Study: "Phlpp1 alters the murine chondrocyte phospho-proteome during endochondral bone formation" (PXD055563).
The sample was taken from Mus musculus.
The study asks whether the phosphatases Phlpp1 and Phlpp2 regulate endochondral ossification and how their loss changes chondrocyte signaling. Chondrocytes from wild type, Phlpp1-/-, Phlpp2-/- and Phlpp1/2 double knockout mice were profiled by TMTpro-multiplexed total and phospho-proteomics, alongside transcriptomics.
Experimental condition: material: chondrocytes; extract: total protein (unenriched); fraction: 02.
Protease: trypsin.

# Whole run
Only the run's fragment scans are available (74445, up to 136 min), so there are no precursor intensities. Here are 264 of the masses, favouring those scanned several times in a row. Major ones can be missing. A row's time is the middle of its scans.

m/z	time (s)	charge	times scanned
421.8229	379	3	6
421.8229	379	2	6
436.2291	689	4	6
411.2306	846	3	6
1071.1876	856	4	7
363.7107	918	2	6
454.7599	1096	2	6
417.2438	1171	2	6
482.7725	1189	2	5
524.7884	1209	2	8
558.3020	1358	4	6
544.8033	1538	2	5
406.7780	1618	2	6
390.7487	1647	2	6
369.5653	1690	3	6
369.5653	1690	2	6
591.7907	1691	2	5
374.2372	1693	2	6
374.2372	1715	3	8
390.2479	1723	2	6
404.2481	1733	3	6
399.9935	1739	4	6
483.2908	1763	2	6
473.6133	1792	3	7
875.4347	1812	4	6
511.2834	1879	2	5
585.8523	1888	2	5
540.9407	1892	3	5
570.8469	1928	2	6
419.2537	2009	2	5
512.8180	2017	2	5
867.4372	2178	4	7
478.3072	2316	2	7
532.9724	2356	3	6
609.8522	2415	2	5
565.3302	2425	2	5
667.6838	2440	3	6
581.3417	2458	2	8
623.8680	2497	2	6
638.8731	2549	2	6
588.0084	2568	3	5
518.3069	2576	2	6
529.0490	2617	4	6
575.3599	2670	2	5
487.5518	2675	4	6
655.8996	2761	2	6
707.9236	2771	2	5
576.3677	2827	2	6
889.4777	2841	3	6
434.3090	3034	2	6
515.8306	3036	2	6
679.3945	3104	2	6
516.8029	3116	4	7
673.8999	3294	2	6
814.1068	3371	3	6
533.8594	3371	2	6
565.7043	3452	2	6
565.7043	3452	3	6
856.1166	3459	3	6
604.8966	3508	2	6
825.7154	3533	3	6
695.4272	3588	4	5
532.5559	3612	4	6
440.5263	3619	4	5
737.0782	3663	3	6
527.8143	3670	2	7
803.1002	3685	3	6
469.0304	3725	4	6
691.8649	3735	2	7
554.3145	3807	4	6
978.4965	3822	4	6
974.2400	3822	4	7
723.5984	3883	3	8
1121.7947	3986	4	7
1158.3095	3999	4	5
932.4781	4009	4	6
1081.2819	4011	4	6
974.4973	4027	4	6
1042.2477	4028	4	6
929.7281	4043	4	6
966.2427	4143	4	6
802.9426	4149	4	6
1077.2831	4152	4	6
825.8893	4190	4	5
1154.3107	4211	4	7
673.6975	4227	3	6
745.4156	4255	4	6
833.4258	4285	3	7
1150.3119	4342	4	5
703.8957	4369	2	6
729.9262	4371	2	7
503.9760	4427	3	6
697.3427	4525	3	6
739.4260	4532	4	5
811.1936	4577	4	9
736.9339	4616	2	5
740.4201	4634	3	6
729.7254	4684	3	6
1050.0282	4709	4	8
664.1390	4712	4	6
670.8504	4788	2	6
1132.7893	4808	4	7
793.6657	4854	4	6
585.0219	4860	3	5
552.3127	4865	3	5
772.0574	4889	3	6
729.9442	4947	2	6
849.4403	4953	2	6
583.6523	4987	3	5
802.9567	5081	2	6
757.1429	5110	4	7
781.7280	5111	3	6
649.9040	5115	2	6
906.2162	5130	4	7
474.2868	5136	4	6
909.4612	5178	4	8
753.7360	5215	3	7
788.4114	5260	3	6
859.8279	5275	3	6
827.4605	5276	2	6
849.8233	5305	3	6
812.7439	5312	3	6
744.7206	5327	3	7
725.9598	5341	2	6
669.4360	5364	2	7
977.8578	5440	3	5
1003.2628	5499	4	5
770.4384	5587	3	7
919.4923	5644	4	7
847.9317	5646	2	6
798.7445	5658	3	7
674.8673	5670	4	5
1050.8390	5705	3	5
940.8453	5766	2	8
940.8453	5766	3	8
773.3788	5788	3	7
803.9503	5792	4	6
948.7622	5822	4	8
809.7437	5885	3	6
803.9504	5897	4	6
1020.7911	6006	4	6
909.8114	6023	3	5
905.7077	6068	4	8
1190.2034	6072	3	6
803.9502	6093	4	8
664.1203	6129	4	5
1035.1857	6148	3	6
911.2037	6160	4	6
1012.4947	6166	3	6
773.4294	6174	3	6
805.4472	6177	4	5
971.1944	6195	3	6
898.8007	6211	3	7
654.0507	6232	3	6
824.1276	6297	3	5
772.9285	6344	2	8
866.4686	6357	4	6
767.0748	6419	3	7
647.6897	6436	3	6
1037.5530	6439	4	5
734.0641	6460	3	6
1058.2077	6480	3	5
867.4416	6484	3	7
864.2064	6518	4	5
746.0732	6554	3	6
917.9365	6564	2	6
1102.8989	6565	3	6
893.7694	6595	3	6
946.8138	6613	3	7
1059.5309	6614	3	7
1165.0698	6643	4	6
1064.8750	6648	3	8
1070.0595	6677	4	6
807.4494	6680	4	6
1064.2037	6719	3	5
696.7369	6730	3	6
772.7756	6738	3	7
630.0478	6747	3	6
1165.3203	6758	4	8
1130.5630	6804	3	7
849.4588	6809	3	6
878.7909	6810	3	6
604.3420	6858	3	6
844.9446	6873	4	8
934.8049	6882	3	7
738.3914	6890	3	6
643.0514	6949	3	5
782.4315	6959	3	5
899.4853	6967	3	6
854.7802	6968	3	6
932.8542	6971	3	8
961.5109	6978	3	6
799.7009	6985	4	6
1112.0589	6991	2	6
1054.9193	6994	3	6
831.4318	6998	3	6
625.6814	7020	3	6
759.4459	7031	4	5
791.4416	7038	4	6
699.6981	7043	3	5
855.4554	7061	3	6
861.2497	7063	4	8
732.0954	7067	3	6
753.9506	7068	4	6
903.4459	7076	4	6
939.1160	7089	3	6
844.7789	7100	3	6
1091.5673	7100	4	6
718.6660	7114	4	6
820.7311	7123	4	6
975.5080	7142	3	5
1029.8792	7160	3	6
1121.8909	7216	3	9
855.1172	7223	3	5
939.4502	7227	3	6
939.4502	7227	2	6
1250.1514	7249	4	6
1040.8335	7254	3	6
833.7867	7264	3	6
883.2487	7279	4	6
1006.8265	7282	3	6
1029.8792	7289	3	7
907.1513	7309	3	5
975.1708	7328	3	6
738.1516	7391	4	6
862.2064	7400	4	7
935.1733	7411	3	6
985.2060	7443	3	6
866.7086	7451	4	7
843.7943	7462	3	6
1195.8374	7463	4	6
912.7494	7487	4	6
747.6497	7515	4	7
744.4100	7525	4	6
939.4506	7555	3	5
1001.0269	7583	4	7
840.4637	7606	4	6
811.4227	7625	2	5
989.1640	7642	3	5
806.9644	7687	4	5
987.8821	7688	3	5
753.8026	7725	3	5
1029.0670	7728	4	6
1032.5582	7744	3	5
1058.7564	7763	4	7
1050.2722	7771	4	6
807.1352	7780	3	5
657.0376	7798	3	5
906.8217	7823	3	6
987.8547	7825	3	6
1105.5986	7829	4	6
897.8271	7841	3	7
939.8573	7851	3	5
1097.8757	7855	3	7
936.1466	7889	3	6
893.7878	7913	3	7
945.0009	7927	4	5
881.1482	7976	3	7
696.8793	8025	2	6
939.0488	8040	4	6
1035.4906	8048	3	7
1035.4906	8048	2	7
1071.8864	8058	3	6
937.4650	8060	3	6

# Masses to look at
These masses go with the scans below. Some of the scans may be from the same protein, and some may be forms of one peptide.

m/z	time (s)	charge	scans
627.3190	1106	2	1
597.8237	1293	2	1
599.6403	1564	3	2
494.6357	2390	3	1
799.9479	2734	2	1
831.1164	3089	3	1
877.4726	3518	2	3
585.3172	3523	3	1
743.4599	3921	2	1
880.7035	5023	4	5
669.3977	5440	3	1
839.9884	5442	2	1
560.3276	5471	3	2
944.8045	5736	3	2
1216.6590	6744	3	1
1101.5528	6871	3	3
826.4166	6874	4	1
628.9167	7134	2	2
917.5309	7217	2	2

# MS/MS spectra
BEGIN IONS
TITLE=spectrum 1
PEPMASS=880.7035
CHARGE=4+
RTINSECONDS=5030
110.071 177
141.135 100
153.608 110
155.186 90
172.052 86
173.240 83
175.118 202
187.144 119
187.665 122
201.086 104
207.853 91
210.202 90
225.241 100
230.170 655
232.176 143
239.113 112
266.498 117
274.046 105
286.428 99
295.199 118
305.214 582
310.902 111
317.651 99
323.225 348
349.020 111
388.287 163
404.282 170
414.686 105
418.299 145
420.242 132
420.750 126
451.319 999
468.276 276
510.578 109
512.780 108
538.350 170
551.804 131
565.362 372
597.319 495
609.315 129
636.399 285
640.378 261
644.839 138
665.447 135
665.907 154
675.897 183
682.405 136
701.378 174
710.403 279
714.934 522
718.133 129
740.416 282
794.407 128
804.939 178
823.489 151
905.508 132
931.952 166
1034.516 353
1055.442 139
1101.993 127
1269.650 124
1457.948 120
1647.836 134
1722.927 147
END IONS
Fragment assignments:
305.214 tag ion
404.282 b1
451.319 y1
565.362 y2
636.399 y3
640.378 b6++
675.897 b7++
740.416 b8++
804.939 b9++
1034.516 b14++
Hits:
1. (+304.21)-VEEANK(+304.21)AEEN(+0.98)GSEALMTLDDQANK(+304.21) [90%]

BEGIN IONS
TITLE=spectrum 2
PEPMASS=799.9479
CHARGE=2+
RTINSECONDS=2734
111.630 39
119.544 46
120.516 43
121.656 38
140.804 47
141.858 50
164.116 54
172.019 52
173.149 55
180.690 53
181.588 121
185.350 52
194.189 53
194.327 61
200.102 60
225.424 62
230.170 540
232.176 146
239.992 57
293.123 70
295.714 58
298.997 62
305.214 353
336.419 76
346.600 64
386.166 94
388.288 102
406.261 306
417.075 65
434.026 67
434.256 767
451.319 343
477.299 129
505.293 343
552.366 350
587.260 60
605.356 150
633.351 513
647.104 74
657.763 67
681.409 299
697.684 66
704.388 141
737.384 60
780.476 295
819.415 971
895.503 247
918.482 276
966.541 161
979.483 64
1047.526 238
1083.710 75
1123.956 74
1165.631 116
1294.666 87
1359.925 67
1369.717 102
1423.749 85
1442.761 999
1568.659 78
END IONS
Fragment assignments:
200.102 internal-AQ
305.214 tag ion
386.166 internal-AQAD
406.261 a1
434.256 b1
451.319 y1
477.299 a2
505.293 b2
552.366 y2
605.356 a3
633.351 b3
681.409 y3
704.388 b4
780.476 y4
819.415 b5
895.503 y5
918.482 b6
966.541 y6
1047.526 b7
1165.631 y8
Hits:
1. (+304.21)-EAQADVETK(+304.21) [99%]

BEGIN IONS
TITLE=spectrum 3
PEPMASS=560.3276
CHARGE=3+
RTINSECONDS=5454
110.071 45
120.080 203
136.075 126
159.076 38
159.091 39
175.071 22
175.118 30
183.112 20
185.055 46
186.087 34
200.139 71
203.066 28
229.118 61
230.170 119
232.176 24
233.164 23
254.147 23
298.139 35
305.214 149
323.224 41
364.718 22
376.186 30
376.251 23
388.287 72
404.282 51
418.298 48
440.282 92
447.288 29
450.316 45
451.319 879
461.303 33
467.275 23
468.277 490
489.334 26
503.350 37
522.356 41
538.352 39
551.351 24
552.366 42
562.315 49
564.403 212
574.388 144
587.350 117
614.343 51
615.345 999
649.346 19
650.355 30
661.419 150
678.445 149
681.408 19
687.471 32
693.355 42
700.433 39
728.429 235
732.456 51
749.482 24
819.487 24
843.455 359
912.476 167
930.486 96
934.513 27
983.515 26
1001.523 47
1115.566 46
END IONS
Fragment assignments:
120.080 imm F
136.075 imm Y
159.076 internal-SA
175.071 internal-DS-CO
185.055 internal-DS-H2O
186.087 internal-AN
203.066 internal-DS
229.118 internal-ID
305.214 tag ion
376.186 internal-FID
440.282 a1
451.319 y1
468.277 b1
564.403 y2
587.350 a2
615.345 b2
661.419 y3-NH3
678.445 y3
700.433 a3
728.429 b3
732.456 y4-NH3
749.482 y4
819.487 y5-NH3
843.455 b4
912.476 b5-H2O
930.486 b5
934.513 y6-NH3
983.515 b6-H2O
1001.523 b6
1115.566 b7
Hits:
1. (+304.21)-YFIDSANLK(+304.21) [99%]

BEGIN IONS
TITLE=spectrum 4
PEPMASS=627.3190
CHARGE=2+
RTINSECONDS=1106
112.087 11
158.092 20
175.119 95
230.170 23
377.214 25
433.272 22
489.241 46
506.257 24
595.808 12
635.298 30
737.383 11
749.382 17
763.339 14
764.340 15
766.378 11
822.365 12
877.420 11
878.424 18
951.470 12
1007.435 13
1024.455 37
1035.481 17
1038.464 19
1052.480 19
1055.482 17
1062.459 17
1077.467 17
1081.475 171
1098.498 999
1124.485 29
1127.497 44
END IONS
Fragment assignments:
112.087 imm R-NH3
158.092 y1-NH3
175.119 y1
377.214 y3
433.272 b1
506.257 y4
635.298 y5
764.340 y6
877.420 b5
Hits:
1. (+304.21)-QGEEETTR [90%]

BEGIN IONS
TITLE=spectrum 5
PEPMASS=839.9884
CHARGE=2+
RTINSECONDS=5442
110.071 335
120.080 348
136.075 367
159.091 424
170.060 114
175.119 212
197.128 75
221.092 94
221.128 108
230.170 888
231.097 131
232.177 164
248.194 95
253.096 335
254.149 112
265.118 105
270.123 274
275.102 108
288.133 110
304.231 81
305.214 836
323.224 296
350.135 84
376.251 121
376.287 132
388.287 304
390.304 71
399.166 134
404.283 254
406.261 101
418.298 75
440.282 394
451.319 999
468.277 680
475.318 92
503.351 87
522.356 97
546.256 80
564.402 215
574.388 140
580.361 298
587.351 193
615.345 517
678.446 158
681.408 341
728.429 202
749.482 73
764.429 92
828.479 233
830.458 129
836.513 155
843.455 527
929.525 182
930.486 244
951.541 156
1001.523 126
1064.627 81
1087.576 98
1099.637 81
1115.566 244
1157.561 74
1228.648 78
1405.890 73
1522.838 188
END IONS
Same neutral mass as scan 3, at another charge and at about the same time. The peaks in common include that scan's b4, b5, b6, b7, y1, y2, y3 and y4.
Fragment assignments:
120.080 imm F
136.075 imm Y
305.214 tag ion
440.282 a1
451.319 y1
468.277 b1
564.402 y2
587.351 a2
615.345 b2
678.446 y3
728.429 b3
749.482 y4
836.513 y5
843.455 b4
930.486 b5
951.541 y6
1001.523 b6
1064.627 y7
1087.576 a7
1115.566 b7
1228.648 b8
Hits:
1. (+304.21)-YFIDSANLK(+304.21) [99%]

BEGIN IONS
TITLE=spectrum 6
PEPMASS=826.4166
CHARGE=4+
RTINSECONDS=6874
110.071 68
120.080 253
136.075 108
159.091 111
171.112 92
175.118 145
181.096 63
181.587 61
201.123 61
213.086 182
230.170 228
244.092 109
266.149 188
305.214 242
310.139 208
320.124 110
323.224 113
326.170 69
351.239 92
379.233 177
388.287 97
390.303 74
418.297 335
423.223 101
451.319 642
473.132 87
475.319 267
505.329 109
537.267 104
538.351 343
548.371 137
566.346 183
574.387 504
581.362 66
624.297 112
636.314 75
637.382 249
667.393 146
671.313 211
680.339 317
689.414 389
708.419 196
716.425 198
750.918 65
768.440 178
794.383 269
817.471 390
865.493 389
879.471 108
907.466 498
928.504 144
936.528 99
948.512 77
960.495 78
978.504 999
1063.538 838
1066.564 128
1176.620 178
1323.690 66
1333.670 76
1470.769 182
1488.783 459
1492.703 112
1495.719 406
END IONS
Fragment assignments:
120.080 imm F
213.086 internal-PD
244.092 internal-DQ
305.214 tag ion
310.139 internal-PPD
320.124 internal-FGD
326.170 internal-PDL
390.303 a1
418.297 b1
423.223 internal-PPDL
451.319 y1
475.319 b2
537.267 internal-PPDLN
538.351 y2
574.387 b3
624.297 internal-PPDLNS
667.393 y3
689.414 b4
768.440 y4
817.471 b5
865.493 y5
948.512 b6
1063.538 b7
1066.564 y7
1176.620 b8
1323.690 b9
1470.769 y11-H2O
1488.783 y11
Hits:
1. (+304.21)-LGVDQMDLFGDMSTPPDLNSPTESK(+304.21) [99%]
Further peaks fit a co-eluting peptide: (+304.21)-ESDTGLAPPALWDLAADK(+304.21) (3+, m/z 826.78): y2 566.346, b3 636.314, y3 637.382, y4 708.419, b5 794.383, b6 907.466, y6 936.528, b7 978.504

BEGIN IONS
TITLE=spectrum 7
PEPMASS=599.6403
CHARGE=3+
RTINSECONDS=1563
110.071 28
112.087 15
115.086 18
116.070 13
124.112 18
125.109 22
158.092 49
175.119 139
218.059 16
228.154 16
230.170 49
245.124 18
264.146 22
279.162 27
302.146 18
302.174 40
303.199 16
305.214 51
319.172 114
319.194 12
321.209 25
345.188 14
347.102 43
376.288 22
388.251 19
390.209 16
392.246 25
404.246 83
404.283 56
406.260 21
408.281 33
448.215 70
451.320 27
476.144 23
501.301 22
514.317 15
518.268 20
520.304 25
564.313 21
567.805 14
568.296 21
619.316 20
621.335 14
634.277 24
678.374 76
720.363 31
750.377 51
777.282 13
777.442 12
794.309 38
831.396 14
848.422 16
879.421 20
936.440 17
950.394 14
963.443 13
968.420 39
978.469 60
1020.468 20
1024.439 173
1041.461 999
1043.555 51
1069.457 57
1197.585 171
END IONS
Fragment assignments:
112.087 imm R-NH3
158.092 y1-NH3
175.119 y1
305.214 tag ion
390.209 y3
392.246 b1
518.268 y4
520.304 b2
619.316 y5
678.374 b4
720.363 y6
777.442 b5
831.396 y7-NH3
848.422 y7
963.443 y8
1020.468 y9
Hits:
1. (+304.21)-SQTGVGDQTTQNTR [90%]
Further peaks fit a co-eluting peptide: (+304.21)-VC(+57.02)GEEGSR (2+, m/z 599.30): y3 319.172, y4 448.215, b2 564.313, b3 621.335, y6 634.277, b4 750.377, y7 794.309, b5 879.421, b6 936.440

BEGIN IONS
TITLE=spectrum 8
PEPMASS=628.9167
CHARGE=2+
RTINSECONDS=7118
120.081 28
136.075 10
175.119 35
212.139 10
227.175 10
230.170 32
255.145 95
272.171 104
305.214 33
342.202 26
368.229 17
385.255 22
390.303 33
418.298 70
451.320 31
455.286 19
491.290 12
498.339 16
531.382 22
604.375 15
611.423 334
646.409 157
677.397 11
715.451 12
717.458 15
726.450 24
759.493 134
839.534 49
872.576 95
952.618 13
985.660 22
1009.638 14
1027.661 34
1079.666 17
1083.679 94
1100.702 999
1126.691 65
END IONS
Fragment assignments:
175.119 y1
227.175 internal-LI
255.145 y2-NH3
272.171 y2
305.214 tag ion
342.202 internal-IDL
368.229 y3-NH3
385.255 y3
390.303 a1
418.298 b1
455.286 internal-IDLI
498.339 y4
531.382 b2
611.423 y5
646.409 b3
726.450 y6
759.493 b4
839.534 y7
872.576 b5
985.660 b6
Hits:
1. (+304.21)-IIDLIIPR [99%]

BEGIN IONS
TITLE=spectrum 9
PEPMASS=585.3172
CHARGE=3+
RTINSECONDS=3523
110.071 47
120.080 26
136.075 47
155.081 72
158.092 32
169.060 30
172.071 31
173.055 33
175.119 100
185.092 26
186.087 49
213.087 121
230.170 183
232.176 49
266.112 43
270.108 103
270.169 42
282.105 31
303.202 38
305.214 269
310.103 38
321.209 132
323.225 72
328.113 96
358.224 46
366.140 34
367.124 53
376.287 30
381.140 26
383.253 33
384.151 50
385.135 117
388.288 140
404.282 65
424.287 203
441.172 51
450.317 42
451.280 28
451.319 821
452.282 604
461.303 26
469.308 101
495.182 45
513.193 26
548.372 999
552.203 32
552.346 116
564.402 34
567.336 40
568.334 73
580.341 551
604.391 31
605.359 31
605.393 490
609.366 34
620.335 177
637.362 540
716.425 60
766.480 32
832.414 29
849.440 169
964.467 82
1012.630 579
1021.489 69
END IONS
Fragment assignments:
120.080 imm F
155.081 internal-GP
158.092 internal-QG-CO
173.055 internal-N(+0.98)G
185.092 internal-PD-CO
186.087 internal-QG
213.087 internal-PD
270.108 internal-GPD
303.202 y3++
305.214 tag ion
328.113 internal-PDN(+0.98)
385.135 internal-GPDN(+0.98)
424.287 a1
451.319 y1
452.282 b1
513.193 internal-PDN(+0.98)GQ
548.372 y2
552.346 a2
580.341 b2
605.393 y3
609.366 a3
620.335 b3-NH3
637.362 b3
716.425 y4-NH3
832.414 b5-NH3
849.440 b5
964.467 b6
1021.489 b7
Hits:
1. (+304.21)-FQGPDN(+0.98)GQGPK(+304.21) [99%]

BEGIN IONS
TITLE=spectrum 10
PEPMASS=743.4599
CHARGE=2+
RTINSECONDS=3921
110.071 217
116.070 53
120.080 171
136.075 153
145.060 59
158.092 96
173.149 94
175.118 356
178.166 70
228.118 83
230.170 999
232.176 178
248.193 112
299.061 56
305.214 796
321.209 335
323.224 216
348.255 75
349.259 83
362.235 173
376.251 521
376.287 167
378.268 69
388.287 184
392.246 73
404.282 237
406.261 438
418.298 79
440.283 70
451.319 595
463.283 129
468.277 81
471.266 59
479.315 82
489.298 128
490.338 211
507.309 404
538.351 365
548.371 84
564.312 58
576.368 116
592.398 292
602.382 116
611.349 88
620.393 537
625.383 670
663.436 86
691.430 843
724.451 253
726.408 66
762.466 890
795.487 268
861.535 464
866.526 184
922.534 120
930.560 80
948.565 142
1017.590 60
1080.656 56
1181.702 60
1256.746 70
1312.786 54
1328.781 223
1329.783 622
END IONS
Fragment assignments:
305.214 tag ion
378.268 a1
406.261 b1
451.319 y1
479.315 a2
489.298 b2-H2O
507.309 b2
538.351 y2
592.398 a3
602.382 b3-H2O
620.393 b3
625.383 y3
663.436 a4
691.430 b4
724.451 y4
762.466 b5
795.487 y5
861.535 b6
866.526 y6
930.560 b7-H2O
948.565 b7
1017.590 b8-H2O
1080.656 y8
Hits:
1. (+304.21)-TTLAAVSSK(+304.21) [99%]

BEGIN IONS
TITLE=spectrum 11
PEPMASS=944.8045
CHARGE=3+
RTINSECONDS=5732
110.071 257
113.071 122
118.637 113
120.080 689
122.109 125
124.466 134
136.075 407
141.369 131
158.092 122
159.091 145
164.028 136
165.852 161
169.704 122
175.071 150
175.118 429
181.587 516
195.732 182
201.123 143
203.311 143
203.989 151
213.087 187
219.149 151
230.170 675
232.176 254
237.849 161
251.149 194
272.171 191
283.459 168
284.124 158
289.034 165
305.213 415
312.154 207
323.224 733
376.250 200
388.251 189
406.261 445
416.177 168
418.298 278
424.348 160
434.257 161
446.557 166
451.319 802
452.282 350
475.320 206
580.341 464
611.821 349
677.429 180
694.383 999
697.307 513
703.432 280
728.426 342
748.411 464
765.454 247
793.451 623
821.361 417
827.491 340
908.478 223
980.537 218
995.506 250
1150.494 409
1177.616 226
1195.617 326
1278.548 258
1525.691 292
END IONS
Fragment assignments:
120.080 imm F
158.092 y1-NH3
175.118 y1
305.213 tag ion
416.177 internal-NVN(+0.98)S
452.282 b1
580.341 b2
694.383 b3
765.454 a4
793.451 b4
821.361 y7
908.478 b5
995.506 b6
1150.494 y10
1177.616 b8-H2O
1195.617 b8
1278.548 y11
Hits:
1. (+304.21)-FQNVN(+0.98)SVTLFVQSNQGEEETTR [99%]

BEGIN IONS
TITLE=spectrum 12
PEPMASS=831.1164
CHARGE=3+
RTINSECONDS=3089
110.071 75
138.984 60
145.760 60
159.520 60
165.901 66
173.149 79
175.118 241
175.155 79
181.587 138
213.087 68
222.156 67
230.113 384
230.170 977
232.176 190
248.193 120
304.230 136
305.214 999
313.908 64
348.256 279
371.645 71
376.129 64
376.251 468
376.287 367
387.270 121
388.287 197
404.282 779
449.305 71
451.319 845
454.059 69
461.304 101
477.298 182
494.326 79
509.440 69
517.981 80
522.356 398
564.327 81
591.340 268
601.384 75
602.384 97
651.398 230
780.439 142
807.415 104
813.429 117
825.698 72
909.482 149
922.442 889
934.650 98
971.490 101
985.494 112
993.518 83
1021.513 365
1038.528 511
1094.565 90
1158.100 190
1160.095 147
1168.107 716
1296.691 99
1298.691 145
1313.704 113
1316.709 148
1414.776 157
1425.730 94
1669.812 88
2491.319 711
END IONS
Fragment assignments:
305.214 tag ion
348.256 a1
376.251 b1
449.305 a2
451.319 y1
477.298 b2
522.356 y2
591.340 b3
651.398 y3
780.439 y4
807.415 b5
909.482 y5
922.442 b6
985.494 b12++
993.518 a7
1021.513 b7
1038.528 y6
2491.319 p
Hits:
1. (+304.21)-ATNSEDVK(+304.21)EEEEAK(+304.21) [99%]

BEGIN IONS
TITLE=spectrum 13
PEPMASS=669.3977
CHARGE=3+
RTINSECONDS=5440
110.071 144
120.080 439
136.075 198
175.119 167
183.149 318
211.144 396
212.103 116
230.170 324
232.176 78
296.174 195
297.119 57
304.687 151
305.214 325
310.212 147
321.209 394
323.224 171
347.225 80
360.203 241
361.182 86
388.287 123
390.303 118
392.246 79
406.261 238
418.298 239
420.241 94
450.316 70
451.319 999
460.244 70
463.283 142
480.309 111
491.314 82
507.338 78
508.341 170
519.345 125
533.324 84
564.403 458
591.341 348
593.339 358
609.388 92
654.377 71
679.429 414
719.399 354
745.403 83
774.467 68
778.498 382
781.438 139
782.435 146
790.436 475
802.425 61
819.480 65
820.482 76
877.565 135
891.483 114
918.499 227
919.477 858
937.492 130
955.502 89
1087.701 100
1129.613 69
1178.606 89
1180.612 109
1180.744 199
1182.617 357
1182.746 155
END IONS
Fragment assignments:
305.214 tag ion
310.212 internal-PLV
406.261 b1
451.319 y1
463.283 b2
564.403 y2
591.341 b3
679.429 y3
719.399 b4
778.498 y4
790.436 b5
877.565 y5
891.483 a6
919.477 b6
1087.701 y7
1129.613 b8
Hits:
1. (+304.21)-TGQQAEPLVVDLK(+304.21) [99%]
Further peaks fit a co-eluting peptide: (+304.21)-LTFDSSFSPNTGK(+304.21) (3+, m/z 670.37): y2 508.341, b2 519.345, y3 609.388, b4 781.438, y5 820.482, b6 955.502

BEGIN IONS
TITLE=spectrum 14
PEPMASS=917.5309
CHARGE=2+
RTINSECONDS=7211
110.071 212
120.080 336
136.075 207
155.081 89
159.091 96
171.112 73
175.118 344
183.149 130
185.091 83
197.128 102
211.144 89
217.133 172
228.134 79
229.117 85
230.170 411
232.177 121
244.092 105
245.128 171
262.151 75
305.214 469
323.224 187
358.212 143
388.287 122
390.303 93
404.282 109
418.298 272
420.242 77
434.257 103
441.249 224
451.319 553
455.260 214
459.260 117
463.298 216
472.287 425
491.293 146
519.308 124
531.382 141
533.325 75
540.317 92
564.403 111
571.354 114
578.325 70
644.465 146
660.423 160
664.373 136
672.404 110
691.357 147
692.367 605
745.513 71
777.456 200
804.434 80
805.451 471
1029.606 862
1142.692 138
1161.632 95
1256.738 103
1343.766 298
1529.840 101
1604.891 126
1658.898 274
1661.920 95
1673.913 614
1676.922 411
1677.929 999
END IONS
Fragment assignments:
120.080 imm F
159.091 imm W
175.118 y1
262.151 y2
305.214 tag ion
358.212 y3-NH3
455.260 y4-NH3
459.260 internal-PFIT
463.298 a1
472.287 y4
491.293 b1
571.354 y5
578.325 b2
664.373 a3
672.404 y6
692.367 b3
777.456 a4
805.451 b4
1029.606 y9
1142.692 y10
1256.738 y11
1343.766 y12
Hits:
1. (+304.21)-WSNIPFITVPLSR [99%]

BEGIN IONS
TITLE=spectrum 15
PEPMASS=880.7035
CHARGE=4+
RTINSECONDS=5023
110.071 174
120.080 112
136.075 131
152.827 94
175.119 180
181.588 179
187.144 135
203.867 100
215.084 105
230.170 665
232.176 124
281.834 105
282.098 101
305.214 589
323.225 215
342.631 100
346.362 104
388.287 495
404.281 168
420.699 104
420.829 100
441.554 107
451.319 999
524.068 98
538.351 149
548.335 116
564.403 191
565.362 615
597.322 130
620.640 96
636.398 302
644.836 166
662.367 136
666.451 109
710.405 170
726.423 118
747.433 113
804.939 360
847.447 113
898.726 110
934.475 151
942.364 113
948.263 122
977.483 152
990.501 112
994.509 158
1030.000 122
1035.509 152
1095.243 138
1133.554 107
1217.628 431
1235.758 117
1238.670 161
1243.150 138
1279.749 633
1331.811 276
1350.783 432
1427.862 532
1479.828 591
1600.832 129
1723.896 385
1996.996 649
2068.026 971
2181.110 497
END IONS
The same precursor as scan 1 and at about the same time. The peaks in common include that scan's b1, b9++, y1, y2 and y3.
Fragment assignments:
305.214 tag ion
404.281 b1
451.319 y1
548.335 y2-NH3
565.362 y2
636.398 y3
662.367 b3
747.433 y4-NH3
804.939 b9++
847.447 b5
934.475 b12++
977.483 y6-NH3
994.509 y6
1279.749 b6
1350.783 b7
1479.828 b8
1723.896 b10
1996.996 b13
2068.026 b14
2181.110 b15
Hits:
1. (+304.21)-VEEANK(+304.21)AEEN(+0.98)GSEALMTLDDQANK(+304.21) [95%]

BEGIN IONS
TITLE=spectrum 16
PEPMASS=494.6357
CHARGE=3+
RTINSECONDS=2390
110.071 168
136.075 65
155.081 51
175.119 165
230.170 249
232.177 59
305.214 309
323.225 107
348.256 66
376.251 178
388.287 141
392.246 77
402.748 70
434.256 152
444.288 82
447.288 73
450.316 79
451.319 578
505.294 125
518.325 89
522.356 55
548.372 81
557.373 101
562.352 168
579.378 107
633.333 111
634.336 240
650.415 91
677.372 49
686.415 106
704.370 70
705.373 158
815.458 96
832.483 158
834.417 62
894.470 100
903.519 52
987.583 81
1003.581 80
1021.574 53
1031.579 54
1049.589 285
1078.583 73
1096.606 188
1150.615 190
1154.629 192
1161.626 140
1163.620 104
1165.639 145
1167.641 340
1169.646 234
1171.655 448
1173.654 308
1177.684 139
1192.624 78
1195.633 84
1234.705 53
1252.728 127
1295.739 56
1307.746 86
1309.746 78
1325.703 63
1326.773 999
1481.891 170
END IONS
Fragment assignments:
305.214 tag ion
451.319 y1
557.373 b2-NH3
562.352 y2-NH3
579.378 y2
650.415 y3
686.415 b3-NH3
815.458 b4-NH3
832.483 b4
903.519 b5
1003.581 y6-H2O
1021.574 y6
1031.579 b6
1481.891 p
Hits:
1. (+304.21)-RLEEAQK(+304.21) [95%]

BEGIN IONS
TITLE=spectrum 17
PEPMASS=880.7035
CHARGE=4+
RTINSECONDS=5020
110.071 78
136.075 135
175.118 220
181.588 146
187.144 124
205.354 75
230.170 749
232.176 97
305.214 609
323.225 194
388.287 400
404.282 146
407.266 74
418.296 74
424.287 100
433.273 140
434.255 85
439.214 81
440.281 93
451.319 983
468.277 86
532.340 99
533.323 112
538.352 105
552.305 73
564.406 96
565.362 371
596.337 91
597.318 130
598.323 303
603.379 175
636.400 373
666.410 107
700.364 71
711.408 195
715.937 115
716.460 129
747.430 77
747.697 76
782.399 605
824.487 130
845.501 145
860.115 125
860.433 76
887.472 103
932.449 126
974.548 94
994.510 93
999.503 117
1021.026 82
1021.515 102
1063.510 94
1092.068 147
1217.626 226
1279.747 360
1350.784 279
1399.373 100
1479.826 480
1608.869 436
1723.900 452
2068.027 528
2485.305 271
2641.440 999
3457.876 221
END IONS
Same precursor as scan 1 and at about the same time. The peaks in common include scan 1's b1, y1, y2 and y3.
Fragment assignments:
305.214 tag ion
404.282 b1
451.319 y1
533.323 b2
565.362 y2
636.400 y3
747.430 y4-NH3
994.510 y6
1279.747 b6
1350.784 b7
1479.826 b8
1608.869 b9
1723.900 b10
2068.027 b14
Hits:
1. (+304.21)-VEEANK(+304.21)AEEN(+0.98)GSEALMTLDDQANK(+304.21) [90%]

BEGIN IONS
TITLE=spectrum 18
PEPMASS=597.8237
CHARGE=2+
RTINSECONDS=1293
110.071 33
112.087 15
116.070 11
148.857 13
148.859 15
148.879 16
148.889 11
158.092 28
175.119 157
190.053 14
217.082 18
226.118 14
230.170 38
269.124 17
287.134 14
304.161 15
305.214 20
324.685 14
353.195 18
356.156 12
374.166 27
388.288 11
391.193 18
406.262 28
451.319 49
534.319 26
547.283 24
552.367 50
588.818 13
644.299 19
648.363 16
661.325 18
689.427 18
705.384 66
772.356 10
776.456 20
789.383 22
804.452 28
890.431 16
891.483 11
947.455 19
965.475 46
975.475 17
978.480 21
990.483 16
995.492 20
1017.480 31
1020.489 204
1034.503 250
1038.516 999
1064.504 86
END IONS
Fragment assignments:
112.087 imm R-NH3
158.092 y1-NH3
175.119 y1
287.134 y2-NH3
304.161 y2
305.214 tag ion
374.166 y3-NH3
391.193 y3
406.262 b1
534.319 b2
547.283 y5
588.818 p-H2O++
644.299 y6-NH3
648.363 b3
661.325 y6
705.384 b4
772.356 y7-NH3
776.456 a5
789.383 y7
804.452 b5
891.483 b6
Hits:
1. (+304.21)-TQNGVSER [99%]

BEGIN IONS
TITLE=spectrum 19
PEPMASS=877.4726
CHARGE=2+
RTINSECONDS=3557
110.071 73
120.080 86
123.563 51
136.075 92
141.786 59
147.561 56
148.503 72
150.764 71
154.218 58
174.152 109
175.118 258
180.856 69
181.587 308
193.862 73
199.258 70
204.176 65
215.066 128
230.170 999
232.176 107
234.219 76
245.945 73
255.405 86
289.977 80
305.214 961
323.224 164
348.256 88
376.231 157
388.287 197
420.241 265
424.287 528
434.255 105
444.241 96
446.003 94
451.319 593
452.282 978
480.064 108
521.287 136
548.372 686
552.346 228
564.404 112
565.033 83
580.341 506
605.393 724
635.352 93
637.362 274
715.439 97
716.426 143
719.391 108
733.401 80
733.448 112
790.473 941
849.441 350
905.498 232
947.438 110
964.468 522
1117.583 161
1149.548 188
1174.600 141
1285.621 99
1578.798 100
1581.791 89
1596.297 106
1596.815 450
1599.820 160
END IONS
The same neutral mass as scan 9, in a different charge state. Shared peaks include that scan's b1, b2, b3, b5, b6, y1, y2 and y3.
Fragment assignments:
120.080 imm F
305.214 tag ion
424.287 a1
451.319 y1
452.282 b1
548.372 y2
552.346 a2
580.341 b2
605.393 y3
637.362 b3
715.439 y4-H2O
716.426 y4-NH3
733.448 y4
790.473 y5
849.441 b5
905.498 y6
947.438 b6-NH3
964.468 b6
1117.583 y8
1149.548 b8
1174.600 y9
1285.621 b10-H2O
Hits:
1. (+304.21)-FQGPDN(+0.98)GQGPK(+304.21) [99%]

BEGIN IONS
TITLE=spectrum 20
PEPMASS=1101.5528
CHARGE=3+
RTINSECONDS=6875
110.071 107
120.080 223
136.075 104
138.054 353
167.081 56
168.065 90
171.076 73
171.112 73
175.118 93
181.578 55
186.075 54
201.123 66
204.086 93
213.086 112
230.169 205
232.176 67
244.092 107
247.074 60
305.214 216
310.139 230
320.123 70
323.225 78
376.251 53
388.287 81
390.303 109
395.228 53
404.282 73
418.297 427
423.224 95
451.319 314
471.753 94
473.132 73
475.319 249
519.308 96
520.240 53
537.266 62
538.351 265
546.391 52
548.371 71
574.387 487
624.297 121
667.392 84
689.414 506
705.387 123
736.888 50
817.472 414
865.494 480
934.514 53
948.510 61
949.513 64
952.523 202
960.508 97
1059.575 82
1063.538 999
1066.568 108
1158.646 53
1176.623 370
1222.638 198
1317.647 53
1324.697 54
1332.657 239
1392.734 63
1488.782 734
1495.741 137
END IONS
Same neutral mass as scan 6, at another charge and at about the same time. The peaks in common include scan 6's b7, b8, y1, y2, y3, y5, y7 and y11.
Fragment assignments:
120.080 imm F
213.086 internal-PD
244.092 internal-DQ
247.074 internal-MD
305.214 tag ion
310.139 internal-PPD
320.123 internal-FGD
390.303 a1
418.297 b1
423.224 internal-PPDL
451.319 y1
475.319 b2
537.266 internal-PPDLN
538.351 y2
546.391 a3
574.387 b3
624.297 internal-PPDLNS
667.392 y3
689.414 b4
817.472 b5
865.494 y5
934.514 y6-H2O
948.510 b6
949.513 b6 M+1
952.523 y6
1063.538 b7
1066.568 y7
1176.623 b8
1488.782 y11
1495.741 b11
Hits:
1. (+304.21)-LGVDQMDLFGDMSTPPDLNSPTESK(+304.21) [99%]

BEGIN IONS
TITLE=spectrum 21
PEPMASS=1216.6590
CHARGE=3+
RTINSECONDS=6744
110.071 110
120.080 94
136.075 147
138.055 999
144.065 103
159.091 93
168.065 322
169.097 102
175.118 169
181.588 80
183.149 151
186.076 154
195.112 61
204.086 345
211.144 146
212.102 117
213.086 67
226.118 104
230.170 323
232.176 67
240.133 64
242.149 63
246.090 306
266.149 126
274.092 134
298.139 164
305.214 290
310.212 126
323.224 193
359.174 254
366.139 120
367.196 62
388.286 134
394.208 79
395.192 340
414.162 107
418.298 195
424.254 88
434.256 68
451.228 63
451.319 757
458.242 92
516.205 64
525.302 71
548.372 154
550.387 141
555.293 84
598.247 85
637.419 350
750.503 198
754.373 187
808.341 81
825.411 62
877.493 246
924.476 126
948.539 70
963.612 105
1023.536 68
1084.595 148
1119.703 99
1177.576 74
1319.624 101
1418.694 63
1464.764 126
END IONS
Fragment assignments:
246.090 b2
266.149 internal-PPA
298.139 internal-PAE
305.214 tag ion
310.212 internal-IVP
359.174 b3
395.192 internal-PPAE
414.162 internal-PNSD
424.254 internal-NIVP
451.319 y1
458.242 b4
525.302 internal-PIVNT
550.387 y2
555.293 b5
637.419 y3
750.503 y4
963.612 y6
1084.595 y18++
1119.703 y8
Hits:
1. MNIVPIVNTNDAVVPPAEPNSDLQGVNVISVK(+304.21) [90%]

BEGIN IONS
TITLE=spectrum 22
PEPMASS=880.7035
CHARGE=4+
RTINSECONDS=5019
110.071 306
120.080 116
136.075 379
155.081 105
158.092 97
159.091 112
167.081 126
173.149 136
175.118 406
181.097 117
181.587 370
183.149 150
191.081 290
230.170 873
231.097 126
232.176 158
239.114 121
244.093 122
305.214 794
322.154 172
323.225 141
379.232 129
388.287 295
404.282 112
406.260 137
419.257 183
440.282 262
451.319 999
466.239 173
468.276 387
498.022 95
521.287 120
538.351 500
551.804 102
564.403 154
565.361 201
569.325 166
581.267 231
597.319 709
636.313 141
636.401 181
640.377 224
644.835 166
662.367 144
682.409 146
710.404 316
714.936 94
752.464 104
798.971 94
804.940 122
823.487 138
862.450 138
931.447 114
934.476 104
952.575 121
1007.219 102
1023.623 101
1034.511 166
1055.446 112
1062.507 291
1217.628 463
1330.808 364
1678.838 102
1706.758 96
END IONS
Same precursor as scan 1 and at about the same time. The peaks in common include that scan's b1, b6++, b9++, b14++, y1, y2 and y3.
Fragment assignments:
305.214 tag ion
404.282 b1
451.319 y1
565.361 y2
636.401 y3
640.377 b6++
662.367 b3
804.940 b9++
862.450 b10++
934.476 b12++
1034.511 b14++
Hits:
1. (+304.21)-VEEANK(+304.21)AEEN(+0.98)GSEALMTLDDQANK(+304.21) [90%]

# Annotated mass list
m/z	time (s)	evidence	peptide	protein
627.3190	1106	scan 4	(+304.21)-QGEEETTR	Txnl1
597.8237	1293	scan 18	(+304.21)-TQNGVSER	Dab2
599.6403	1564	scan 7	(+304.21)-SQTGVGDQTTQNTR	Exoc4
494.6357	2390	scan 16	(+304.21)-RLEEAQK(+304.21)	Plcb3
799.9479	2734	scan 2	(+304.21)-EAQADVETK(+304.21)	Plcb3
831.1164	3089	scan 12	(+304.21)-ATNSEDVK(+304.21)EEEEAK(+304.21)	Plcb3
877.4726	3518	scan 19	(+304.21)-FQGPDN(+0.98)GQGPK(+304.21)	Txnl1
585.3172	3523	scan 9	(+304.21)-FQGPDN(+0.98)GQGPK(+304.21)	Txnl1
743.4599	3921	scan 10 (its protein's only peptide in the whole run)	(+304.21)-TTLAAVSSK(+304.21)	Tgoln1 (or a close relative) (rests on one peptide)
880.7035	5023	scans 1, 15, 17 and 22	(+304.21)-VEEANK(+304.21)AEEN(+0.98)GSEALMTLDDQANK(+304.21)	Dab2
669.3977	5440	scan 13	(+304.21)-TGQQAEPLVVDLK(+304.21)	Dab2
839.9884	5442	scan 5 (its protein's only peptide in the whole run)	(+304.21)-YFIDSANLK(+304.21)	Znf593 (rests on one peptide)
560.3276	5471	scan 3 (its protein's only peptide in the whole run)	(+304.21)-YFIDSANLK(+304.21)	Znf593 (rests on one peptide)
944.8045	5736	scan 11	(+304.21)-FQNVN(+0.98)SVTLFVQSNQGEEETTR	Txnl1
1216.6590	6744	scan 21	MNIVPIVNTNDAVVPPAEPNSDLQGVNVISVK(+304.21)	Aldh18a1
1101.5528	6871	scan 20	(+304.21)-LGVDQMDLFGDMSTPPDLNSPTESK(+304.21)	Dab2
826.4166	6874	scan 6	(+304.21)-LGVDQMDLFGDMSTPPDLNSPTESK(+304.21)	Dab2
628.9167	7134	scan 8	(+304.21)-IIDLIIPR	Aldh18a1
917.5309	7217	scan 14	(+304.21)-WSNIPFITVPLSR	Aldh18a1

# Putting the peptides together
- Scans 1, 6, 13, 15, 17, 18, 20 and 22: 4 peptides of Disabled homolog 2 (Dab2, P98078). These scans cover residues 151-163, 182-205, 208-232 and 377-384 of its 766 residues.
- Scans 2, 12 and 16: 3 peptides of 1-phosphatidylinositol 4,5-bisphosphate phosphodiesterase beta-3 (Plcb3, P51432). These scans cover residues 1016-1029, 1047-1055 and 1138-1144 of its 1234 residues.
- Scans 4, 9, 11 and 19: 3 peptides of Thioredoxin-like protein 1 (Txnl1, Q8CDN6). These scans cover residues 182-192 and 238-259 of its 289 residues.
- Scans 8, 14 and 21: 3 peptides of Delta-1-pyrroline-5-carboxylate synthase (Aldh18a1, Q9Z110). These scans cover residues 43-55, 213-244 and 551-558 of its 795 residues.